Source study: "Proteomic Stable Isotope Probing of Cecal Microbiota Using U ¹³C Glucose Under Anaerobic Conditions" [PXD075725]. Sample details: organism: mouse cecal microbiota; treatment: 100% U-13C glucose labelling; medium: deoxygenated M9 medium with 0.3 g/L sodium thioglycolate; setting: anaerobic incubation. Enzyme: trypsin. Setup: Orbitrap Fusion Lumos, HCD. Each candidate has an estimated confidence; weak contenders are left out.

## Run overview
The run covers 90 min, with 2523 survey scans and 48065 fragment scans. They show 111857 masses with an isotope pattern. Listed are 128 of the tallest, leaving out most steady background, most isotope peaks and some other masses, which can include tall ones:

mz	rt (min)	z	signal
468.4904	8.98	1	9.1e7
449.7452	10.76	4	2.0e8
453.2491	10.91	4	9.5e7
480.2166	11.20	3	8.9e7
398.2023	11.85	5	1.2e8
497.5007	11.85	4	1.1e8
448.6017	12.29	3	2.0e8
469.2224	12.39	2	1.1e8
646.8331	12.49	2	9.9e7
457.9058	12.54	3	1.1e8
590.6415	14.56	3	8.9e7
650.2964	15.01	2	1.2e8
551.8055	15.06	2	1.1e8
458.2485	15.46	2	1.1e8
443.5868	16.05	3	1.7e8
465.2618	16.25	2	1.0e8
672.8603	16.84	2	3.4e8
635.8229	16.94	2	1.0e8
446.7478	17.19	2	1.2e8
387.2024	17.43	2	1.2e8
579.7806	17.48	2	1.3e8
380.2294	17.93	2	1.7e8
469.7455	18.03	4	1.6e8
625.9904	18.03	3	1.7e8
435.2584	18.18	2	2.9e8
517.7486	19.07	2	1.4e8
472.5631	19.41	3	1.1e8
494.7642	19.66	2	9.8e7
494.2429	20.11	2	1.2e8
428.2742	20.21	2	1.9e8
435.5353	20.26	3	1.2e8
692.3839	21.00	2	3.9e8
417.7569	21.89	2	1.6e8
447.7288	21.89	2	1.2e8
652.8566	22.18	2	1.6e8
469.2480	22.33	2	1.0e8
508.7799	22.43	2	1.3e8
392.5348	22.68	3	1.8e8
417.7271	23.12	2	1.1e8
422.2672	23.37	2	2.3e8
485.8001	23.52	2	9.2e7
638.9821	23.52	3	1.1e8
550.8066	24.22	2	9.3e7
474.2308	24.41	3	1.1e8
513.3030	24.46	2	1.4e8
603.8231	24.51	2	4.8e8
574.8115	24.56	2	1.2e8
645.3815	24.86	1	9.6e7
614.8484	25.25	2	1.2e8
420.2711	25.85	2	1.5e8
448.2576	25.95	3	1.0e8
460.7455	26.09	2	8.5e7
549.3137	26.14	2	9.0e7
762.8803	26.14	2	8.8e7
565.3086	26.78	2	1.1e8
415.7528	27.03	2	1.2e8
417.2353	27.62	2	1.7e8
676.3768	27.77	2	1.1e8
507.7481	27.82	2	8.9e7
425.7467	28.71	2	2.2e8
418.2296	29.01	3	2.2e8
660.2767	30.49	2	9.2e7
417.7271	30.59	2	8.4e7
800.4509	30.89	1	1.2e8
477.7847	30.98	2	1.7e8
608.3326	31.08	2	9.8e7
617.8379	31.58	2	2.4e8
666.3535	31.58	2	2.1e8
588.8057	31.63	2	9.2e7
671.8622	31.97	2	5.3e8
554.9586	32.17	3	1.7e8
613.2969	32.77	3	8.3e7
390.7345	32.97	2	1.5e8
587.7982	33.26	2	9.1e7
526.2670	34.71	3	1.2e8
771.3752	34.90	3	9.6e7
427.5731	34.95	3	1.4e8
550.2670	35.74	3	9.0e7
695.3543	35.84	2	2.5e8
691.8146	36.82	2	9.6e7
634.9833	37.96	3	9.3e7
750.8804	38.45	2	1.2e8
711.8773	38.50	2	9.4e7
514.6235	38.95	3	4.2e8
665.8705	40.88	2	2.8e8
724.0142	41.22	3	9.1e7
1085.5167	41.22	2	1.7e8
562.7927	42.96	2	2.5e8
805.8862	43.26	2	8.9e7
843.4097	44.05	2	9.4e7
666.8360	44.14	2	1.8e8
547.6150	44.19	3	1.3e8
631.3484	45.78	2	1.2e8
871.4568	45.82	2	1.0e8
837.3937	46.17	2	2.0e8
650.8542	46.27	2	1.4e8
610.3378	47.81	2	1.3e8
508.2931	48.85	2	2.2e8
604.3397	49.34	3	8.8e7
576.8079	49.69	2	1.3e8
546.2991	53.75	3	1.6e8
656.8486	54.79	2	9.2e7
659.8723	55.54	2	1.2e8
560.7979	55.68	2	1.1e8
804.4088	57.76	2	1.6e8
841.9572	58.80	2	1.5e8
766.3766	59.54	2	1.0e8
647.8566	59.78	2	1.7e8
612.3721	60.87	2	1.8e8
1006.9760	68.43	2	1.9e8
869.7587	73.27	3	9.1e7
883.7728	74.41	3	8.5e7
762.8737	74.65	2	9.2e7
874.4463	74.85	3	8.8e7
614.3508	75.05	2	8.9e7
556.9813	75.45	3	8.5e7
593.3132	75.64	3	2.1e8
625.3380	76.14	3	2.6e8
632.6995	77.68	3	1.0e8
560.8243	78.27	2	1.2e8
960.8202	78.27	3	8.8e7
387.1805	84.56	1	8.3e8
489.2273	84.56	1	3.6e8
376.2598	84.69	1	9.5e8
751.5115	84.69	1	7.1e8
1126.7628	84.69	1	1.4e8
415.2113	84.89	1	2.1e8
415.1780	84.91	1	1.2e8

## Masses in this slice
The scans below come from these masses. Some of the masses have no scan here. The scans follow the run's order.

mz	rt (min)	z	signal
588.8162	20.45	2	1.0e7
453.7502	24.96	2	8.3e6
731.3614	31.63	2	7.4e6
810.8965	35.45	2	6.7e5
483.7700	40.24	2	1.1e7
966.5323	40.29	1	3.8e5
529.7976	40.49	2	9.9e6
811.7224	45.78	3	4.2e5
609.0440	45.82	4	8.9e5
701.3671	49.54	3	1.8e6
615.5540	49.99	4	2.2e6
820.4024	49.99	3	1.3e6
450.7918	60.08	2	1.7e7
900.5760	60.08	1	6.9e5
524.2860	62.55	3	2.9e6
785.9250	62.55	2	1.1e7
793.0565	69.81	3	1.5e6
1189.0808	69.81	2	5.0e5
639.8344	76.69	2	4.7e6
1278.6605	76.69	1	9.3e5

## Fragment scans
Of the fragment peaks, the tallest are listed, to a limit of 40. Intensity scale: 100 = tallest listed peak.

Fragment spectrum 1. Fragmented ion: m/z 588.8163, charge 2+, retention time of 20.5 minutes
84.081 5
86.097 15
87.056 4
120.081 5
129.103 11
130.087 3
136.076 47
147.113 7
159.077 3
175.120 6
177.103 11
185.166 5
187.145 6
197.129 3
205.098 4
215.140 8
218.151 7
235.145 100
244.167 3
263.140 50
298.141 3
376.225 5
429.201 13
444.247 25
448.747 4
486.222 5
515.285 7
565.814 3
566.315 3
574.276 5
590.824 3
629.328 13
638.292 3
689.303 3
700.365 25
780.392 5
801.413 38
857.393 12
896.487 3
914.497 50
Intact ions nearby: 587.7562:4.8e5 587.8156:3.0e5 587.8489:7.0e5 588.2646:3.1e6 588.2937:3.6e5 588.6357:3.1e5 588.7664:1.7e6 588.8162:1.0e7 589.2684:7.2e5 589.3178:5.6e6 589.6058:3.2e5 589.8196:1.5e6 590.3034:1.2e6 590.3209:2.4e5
Annotated peaks:
  235.145 a2
  263.140 b2
  914.497 y9
  136.076 immonium Y
  801.413 y8
  444.247 y4
  700.365 y7
  86.097 immonium L/I
  629.328 y6
  129.103 y1-H2O
  215.140 internal LT
  218.151 y2
  515.285 y5
  147.113 y1
  187.145 internal LT-CO
  84.081 immonium K-NH3
  376.225 b3
  448.747 y9-H2O++
  87.056 immonium N
  130.087 y1-NH3
  197.129 internal LT-H2O
  896.487 y9-H2O
  298.141 internal APE
Matches: {"YVLTANAPEAK": 0.99}

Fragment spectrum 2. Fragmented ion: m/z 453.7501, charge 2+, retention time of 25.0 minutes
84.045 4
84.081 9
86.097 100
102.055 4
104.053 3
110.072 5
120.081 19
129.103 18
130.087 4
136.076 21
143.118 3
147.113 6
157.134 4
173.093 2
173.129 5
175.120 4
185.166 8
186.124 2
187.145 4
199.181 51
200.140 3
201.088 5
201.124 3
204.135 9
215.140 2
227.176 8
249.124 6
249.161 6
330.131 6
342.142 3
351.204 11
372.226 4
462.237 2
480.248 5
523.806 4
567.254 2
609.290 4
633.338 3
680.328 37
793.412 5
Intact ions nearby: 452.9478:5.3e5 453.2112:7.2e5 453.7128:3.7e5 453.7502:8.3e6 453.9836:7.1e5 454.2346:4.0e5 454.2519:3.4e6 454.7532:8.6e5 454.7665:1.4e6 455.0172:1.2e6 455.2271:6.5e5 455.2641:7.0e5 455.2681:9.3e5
Annotated peaks:
  86.097 immonium L/I
  199.181 a2
  680.328 y6
  120.081 immonium F
  129.103 y1-H2O
  351.204 y3
  84.081 immonium K-NH3
  204.135 y2
  227.176 b2
  330.131 internal AEE
  147.113 y1
  480.248 y4
  793.412 y7
  201.088 internal AE
  84.045 immonium E-H2O
  609.290 y5
  130.087 y1-NH3
  102.055 immonium E
  186.124 y2-H2O
  462.237 y4-H2O
  173.093 internal AE-CO
Matches: {"LIAEEFGK": 0.99}

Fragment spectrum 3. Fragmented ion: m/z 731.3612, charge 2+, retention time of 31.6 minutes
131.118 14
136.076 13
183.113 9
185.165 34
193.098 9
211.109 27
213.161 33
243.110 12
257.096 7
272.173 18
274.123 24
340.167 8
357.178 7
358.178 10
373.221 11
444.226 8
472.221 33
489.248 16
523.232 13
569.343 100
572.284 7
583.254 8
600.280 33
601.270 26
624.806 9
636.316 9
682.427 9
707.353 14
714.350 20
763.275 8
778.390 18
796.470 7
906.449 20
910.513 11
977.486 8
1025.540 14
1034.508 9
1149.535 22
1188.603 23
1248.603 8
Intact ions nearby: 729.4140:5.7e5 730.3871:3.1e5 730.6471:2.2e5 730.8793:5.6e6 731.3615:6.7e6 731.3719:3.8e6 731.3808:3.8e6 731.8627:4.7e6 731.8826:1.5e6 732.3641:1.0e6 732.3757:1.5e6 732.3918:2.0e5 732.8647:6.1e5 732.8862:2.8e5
Annotated peaks:
  569.343 y5
  274.123 b2
  1188.603 y10
  272.173 y2
  1025.540 y9
  136.076 immonium Y
  910.513 y8
  373.221 y3
  682.427 y6
  763.275 b6-NH3
  796.470 y7
Matches: {"IC[Carbamidomethyl]YDNNIPVTPR": 0.99}

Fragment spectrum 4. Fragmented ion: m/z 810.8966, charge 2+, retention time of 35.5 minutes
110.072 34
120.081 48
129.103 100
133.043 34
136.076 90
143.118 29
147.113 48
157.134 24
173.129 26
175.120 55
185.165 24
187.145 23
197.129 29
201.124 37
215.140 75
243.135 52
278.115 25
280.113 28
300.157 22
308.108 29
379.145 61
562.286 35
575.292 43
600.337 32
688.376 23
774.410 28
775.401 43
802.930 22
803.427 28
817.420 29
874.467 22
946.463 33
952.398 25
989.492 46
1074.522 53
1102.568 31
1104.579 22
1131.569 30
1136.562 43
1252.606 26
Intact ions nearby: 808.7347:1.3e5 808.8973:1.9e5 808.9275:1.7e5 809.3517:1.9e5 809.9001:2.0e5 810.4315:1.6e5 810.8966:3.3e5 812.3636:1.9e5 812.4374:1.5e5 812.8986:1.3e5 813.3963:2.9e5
Annotated peaks:
  129.103 y1-H2O
  215.140 a2
  243.135 b2
  147.113 y1
  120.081 immonium F
  989.492 y9
  1136.562 y10
  775.401 y7
  562.286 y5
  874.467 y8
  300.157 b3
Matches: {"IEGNAFDVNVAEQSK": 0.99}

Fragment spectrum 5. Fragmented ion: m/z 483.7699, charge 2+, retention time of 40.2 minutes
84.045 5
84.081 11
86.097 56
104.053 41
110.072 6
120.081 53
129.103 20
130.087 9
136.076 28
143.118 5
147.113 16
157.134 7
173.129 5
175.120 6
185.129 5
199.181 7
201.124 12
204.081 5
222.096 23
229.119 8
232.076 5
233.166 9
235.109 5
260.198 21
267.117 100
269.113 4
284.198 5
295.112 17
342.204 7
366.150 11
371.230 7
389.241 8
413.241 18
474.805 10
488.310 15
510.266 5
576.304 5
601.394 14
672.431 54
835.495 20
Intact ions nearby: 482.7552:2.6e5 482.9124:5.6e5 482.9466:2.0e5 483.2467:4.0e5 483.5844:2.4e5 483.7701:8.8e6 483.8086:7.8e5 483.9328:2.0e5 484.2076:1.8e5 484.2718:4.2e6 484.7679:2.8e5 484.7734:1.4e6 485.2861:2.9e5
Annotated peaks:
  267.117 a2
  86.097 immonium L/I
  672.431 y6
  104.053 immonium M
  136.076 immonium Y
  260.198 y2
  835.495 y7
  129.103 y1-H2O
  413.241 internal AIVE
  295.112 b2
  147.113 y1
  488.310 y4
  601.394 y5
  201.124 internal VE-CO
  366.150 b3
  84.081 immonium K-NH3
  130.087 y1-NH3
  389.241 y3
  229.119 internal VE
  157.134 internal AI-CO
  342.204 internal IVE
  371.230 y3-H2O
  284.198 internal AIV
  84.045 immonium E-H2O
  235.109 internal YA
  185.129 internal AI
Matches: {"MYAIVEIK": 0.85, "MYAIEVLK": 0.15}
The evidence is split between these peptides.

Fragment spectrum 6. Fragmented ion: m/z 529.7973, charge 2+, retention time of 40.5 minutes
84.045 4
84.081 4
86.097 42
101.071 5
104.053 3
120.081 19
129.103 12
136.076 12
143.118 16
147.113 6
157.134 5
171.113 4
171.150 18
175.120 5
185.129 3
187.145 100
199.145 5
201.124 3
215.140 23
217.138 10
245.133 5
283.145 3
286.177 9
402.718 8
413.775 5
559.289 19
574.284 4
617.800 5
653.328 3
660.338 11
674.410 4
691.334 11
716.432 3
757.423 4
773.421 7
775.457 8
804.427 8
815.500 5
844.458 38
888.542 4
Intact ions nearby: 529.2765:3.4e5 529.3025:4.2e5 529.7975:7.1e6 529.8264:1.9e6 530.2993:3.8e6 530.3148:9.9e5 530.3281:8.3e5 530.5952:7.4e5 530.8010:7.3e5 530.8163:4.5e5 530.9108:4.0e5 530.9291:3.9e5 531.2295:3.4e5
Annotated peaks:
  187.145 a2
  86.097 immonium L/I
  844.458 y7
  215.140 b2
  559.289 y4
  129.103 y1-H2O
  660.338 y5
  286.177 b3
  773.421 y6
  147.113 y1
  157.134 internal IA-CO
  84.081 immonium K-NH3
  84.045 immonium E-H2O
  185.129 internal IA
Matches: {"TIAITPWEK": 0.99}

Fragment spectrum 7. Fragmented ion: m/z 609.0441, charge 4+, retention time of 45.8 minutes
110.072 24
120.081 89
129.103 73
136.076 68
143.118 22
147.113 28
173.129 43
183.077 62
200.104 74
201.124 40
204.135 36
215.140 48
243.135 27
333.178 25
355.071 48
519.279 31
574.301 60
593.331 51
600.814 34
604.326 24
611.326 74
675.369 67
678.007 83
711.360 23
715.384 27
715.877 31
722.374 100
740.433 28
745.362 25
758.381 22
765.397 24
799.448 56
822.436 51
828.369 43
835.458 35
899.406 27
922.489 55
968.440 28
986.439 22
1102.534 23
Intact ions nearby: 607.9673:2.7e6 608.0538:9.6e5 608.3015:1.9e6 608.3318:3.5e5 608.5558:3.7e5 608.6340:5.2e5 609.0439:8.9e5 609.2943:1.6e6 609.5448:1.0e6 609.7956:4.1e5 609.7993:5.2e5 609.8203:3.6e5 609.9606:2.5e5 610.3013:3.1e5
Annotated peaks:
  678.007 y17+++
  200.104 b2
  129.103 y1-H2O
  136.076 immonium Y
  183.077 b2-NH3
  574.301 y5
  147.113 y1
  745.362 y19+++
  110.072 immonium H
  1102.534 y9
  711.360 y6
Matches: {"AQSDPYEKPMAIYEVHPGSWK": 0.90}

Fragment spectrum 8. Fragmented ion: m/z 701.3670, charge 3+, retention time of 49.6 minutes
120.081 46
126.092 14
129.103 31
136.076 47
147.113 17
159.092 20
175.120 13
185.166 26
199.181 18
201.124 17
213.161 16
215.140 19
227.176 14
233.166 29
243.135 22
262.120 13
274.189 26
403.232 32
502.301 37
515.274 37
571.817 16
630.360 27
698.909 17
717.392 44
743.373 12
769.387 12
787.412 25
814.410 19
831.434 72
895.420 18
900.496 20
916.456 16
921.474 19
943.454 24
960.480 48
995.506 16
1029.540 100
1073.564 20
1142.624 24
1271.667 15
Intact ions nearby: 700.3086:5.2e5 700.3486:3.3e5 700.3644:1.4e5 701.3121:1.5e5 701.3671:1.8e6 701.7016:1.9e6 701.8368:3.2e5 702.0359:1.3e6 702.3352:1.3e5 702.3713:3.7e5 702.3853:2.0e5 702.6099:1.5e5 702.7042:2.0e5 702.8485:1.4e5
Annotated peaks:
  1029.540 b9
  831.434 y7
  960.480 y8
  120.081 immonium F
  717.392 y6
  515.274 b9++
  502.301 y4
  403.232 y3
  233.166 a2
  630.360 y5
  274.189 y2
  787.412 b7
  1142.624 b10
  943.454 y8-NH3
  243.135 internal LE
  1073.564 y9
  900.496 b8
  814.410 y7-NH3
  921.474 y16++
  215.140 internal LE-CO
  571.817 b10++
  1271.667 b11
Matches: {"IFGRPTDLELENSQVERV": 0.99}

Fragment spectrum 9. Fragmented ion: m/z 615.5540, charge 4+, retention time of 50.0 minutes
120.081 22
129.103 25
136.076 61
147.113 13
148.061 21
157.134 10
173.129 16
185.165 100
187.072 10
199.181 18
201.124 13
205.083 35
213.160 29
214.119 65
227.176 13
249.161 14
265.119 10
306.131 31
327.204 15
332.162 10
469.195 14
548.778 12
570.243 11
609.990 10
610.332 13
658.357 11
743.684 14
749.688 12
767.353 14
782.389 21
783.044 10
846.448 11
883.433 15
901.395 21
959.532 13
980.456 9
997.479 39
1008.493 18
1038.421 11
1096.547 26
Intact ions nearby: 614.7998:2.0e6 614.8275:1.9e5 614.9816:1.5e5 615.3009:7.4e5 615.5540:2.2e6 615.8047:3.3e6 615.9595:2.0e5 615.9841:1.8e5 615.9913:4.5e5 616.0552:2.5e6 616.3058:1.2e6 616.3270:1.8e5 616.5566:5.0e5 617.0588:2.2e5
Annotated peaks:
  185.165 a2
  214.119 internal NV
  136.076 immonium Y
  997.479 y9
  213.160 b2
  1096.547 y10
  129.103 y1-H2O
  120.081 immonium F
  782.389 y7
  883.433 y8
  327.204 internal IVN
  147.113 y1
  548.778 y10++
  749.688 y19+++
  980.456 y9-NH3
Matches: {"LVEEKNVDC[Carbamidomethyl]YIVNTGDFMGKK": 0.90}

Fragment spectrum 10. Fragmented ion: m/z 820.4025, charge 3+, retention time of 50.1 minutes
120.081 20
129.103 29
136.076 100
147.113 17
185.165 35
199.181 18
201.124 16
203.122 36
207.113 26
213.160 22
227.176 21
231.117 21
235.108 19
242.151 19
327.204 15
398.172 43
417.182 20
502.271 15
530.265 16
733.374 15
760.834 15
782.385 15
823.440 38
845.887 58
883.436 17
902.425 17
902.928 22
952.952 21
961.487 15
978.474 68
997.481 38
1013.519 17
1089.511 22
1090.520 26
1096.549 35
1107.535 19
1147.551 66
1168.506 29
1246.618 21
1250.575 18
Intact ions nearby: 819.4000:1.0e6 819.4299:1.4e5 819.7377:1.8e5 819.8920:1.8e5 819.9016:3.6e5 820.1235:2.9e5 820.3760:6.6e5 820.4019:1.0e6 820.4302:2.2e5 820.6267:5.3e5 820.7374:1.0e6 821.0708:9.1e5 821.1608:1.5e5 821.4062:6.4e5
Same neutral mass as scan 9, at another charge and at about the same time. The peaks in common include scan 9's b2, y1, y7, y8, y9 and y10.
Annotated peaks:
  136.076 immonium Y
  997.481 y9
  1096.549 y10
  185.165 a2
  129.103 y1-H2O
  213.160 b2
  120.081 immonium F
  1250.575 b10
  883.436 y8
  147.113 y1
  327.204 internal IVN
  782.385 y7
Matches: {"LVEEKNVDC[Carbamidomethyl]YIVNTGDFMGKK": 0.90}

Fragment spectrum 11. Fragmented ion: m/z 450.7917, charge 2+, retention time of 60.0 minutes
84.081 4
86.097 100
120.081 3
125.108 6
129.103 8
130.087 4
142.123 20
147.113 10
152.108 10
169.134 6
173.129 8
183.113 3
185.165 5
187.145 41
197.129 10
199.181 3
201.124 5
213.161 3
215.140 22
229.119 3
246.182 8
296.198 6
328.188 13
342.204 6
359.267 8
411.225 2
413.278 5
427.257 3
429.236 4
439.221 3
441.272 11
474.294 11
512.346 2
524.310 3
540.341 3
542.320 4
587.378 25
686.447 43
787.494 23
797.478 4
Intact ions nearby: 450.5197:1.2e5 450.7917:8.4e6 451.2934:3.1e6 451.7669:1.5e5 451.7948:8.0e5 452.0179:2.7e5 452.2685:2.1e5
Annotated peaks:
  86.097 immonium L/I
  686.447 y6
  187.145 a2
  587.378 y5
  787.494 y7
  215.140 b2
  328.188 internal VLD
  441.272 internal VLDL
  474.294 y4
  197.129 b2-H2O
  147.113 y1
  246.182 y2
  359.267 y3
  173.129 internal TV-CO
  129.103 y1-H2O
  342.204 internal LDL
  296.198 b3-H2O
  185.165 internal VL-CO
  201.124 internal TV
  130.087 y1-NH3
  429.236 internal TVLD
  542.320 b5
  84.081 immonium K-NH3
  524.310 b5-H2O
  213.161 internal VL
  183.113 internal TV-H2O
  229.119 internal LD
Matches: {"LTVLDLVK": 0.99}

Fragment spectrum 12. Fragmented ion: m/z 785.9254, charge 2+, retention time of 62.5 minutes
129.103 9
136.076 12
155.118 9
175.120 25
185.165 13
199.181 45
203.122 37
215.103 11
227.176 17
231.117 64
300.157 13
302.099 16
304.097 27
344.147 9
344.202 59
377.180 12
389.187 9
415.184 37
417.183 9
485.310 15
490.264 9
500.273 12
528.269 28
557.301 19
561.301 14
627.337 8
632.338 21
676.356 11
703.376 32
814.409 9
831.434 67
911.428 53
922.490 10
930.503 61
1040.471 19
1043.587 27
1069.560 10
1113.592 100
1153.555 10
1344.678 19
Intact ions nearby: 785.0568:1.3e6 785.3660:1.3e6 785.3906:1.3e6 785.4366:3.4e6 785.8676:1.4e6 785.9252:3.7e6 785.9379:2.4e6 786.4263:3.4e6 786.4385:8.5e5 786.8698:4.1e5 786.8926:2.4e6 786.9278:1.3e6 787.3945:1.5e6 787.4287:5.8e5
Annotated peaks:
  831.434 y8
  930.503 y9
  199.181 a2
  415.184 internal LDDA
  703.376 y7
  528.269 b5
  1043.587 y10
  175.120 y1
  632.338 y6
  1344.678 y13
  227.176 b2
  302.099 internal DDA
  561.301 y5
  300.157 internal DAL
  377.180 y3
  500.273 a5
  922.490 b9-NH3
  344.147 internal LDD
  814.409 y8-NH3
  490.264 y4
Matches: {"ILDDALVQAAALSDR": 0.99}
Apparently also in the isolation window: MGDLLEPEYFAER/2 at m/z 785.37, with b3 304.097, b4 417.183, y7 911.428, y8 1040.471, y9 1153.555

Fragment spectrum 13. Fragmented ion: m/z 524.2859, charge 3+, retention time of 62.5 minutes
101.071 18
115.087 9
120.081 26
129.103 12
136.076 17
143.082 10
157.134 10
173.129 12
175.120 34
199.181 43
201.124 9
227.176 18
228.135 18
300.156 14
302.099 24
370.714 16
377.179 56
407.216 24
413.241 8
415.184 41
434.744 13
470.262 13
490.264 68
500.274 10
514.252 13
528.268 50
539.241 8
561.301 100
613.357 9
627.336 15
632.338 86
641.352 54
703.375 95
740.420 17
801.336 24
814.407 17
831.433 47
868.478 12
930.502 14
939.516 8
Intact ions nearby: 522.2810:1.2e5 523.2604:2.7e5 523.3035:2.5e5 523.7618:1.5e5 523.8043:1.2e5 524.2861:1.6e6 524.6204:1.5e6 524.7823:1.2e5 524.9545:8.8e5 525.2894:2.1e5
Same neutral mass as scan 12, in a different charge state and at about the same time. Recurring here: scan 12's y1, y3, y4, y5, y6, y7, y8 and y9.
Annotated peaks:
  561.301 y5
  703.375 y7
  632.338 y6
  490.264 y4
  377.179 y3
  641.352 b6
  528.268 b5
  831.433 y8
  199.181 a2
  415.184 internal LDDA
  175.120 y1
  302.099 internal DDA
  407.216 y8-H2O++
  227.176 b2
  228.135 internal VQ
  101.071 immonium Q
  814.407 y8-NH3
  740.420 b7
  300.156 internal DAL
  930.502 y9
  868.478 b8
  173.129 internal LS-CO
  143.082 internal AA
  500.274 a5
  613.357 a6
  201.124 internal LS
  115.087 internal AA-CO
  939.516 b9
Matches: {"ILDDALVQAAALSDR": 0.99}

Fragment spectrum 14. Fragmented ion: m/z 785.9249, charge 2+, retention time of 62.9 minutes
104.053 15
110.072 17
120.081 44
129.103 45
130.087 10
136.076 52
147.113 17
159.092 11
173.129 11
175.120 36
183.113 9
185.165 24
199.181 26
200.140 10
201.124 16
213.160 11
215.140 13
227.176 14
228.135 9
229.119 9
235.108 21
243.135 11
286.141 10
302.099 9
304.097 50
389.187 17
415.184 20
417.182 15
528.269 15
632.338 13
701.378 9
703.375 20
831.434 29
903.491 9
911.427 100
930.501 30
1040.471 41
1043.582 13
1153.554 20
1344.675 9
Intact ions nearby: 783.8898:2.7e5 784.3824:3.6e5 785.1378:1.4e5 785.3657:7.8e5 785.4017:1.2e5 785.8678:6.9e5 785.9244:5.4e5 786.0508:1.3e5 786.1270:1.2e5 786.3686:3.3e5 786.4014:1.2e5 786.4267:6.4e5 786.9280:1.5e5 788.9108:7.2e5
The same neutral mass as scan 13, in a different charge state and at about the same time. Recurring here: that scan's b2, b5, y1, y6, y7, y8 and y9.
Annotated peaks:
  175.120 y1
  930.501 y9
  831.434 y8
  199.181 a2
  415.184 internal LDDA
  703.375 y7
  528.269 b5
  227.176 b2
  1043.582 y10
  632.338 y6
  1344.675 y13
  302.099 internal DDA
Matches: {"ILDDALVQAAALSDR": 0.99}
Apparently also in the isolation window: MGDLLEPEYFAER/2 at m/z 785.37, with b3 304.097, b4 417.182, y7 911.427, y8 1040.471, y9 1153.554

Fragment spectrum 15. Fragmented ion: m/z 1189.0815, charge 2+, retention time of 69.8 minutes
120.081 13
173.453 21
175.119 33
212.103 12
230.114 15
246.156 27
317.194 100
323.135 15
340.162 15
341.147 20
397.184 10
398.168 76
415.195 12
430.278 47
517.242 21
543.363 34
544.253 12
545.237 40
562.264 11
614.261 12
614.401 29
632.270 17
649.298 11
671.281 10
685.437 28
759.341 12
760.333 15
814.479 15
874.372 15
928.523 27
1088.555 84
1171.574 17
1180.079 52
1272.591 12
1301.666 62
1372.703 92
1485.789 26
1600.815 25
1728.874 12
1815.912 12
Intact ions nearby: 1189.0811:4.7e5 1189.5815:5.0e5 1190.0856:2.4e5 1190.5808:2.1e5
Annotated peaks:
  317.194 y3
  1372.703 y13
  1088.555 y10
  398.168 b4-NH3
  1301.666 y12
  1180.079 prec-H2O++
  430.278 y4
  545.237 b5-NH3
  543.363 y5
  175.119 y1
  614.401 y6
  685.437 y7
  246.156 y2
  928.523 y9
  1485.789 y14
  1600.815 y15
  341.147 b3-NH3
  632.270 b6-NH3
  814.479 y8
  340.162 b3-H2O
  760.333 b8-NH3
  230.114 b2
  874.372 b9-H2O
  120.081 immonium F
  1728.874 y17
  544.253 b5-H2O
  1272.591 b13-NH3
  212.103 b2-H2O
  1815.912 y18
  759.341 b8-H2O
  415.195 b4
  649.298 b6
  562.264 b5
  397.184 b4-H2O
Matches: {"QTQGFSGADIANVC[Carbamidomethyl]NEAALIAAR": 0.99}

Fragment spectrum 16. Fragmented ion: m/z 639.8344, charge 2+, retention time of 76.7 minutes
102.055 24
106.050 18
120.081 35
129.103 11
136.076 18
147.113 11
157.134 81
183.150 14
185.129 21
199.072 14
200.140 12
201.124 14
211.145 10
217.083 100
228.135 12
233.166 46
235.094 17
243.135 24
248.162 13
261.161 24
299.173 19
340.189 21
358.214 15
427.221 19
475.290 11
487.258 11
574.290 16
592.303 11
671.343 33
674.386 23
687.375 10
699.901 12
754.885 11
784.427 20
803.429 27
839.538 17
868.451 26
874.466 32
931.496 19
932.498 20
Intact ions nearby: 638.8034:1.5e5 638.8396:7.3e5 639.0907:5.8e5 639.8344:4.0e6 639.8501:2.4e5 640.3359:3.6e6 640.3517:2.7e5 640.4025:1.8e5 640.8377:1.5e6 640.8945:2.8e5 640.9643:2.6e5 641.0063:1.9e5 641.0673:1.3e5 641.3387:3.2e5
Annotated peaks:
  217.083 y2-H2O
  233.166 a2
  120.081 immonium F
  671.343 internal PIESPF
  102.055 immonium E
  261.161 b2
  340.189 internal PIE
  932.498 b8 isotope
  784.427 b7
  931.496 b8
  427.221 internal PIES
  106.050 y1
  235.094 y2
  574.290 y5-H2O
  358.214 b3
  487.258 internal FPIE
  592.303 y5
  687.375 b6
Matches: {"IFPIESPFIES": 0.99}

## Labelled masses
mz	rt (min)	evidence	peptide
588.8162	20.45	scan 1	YVLTANAPEAK
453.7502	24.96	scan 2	LIAEEFGK
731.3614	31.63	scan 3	IC[Carbamidomethyl]YDNNIPVTPR
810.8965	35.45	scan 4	IEGNAFDVNVAEQSK
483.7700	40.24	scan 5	MYAIVEIK
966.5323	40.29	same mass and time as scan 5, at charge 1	MYAIVEIK
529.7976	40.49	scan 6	TIAITPWEK
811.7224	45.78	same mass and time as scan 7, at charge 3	AQSDPYEKPMAIYEVHPGSWK
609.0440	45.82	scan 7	AQSDPYEKPMAIYEVHPGSWK
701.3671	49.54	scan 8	IFGRPTDLELENSQVERV
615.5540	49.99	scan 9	LVEEKNVDC[Carbamidomethyl]YIVNTGDFMGKK
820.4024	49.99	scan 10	LVEEKNVDC[Carbamidomethyl]YIVNTGDFMGKK
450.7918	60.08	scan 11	LTVLDLVK
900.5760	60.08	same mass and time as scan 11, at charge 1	LTVLDLVK
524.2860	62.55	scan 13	ILDDALVQAAALSDR
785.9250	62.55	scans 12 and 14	ILDDALVQAAALSDR
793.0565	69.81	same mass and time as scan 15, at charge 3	QTQGFSGADIANVC[Carbamidomethyl]NEAALIAAR
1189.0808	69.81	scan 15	QTQGFSGADIANVC[Carbamidomethyl]NEAALIAAR
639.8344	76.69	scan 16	IFPIESPFIES
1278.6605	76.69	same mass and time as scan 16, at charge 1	IFPIESPFIES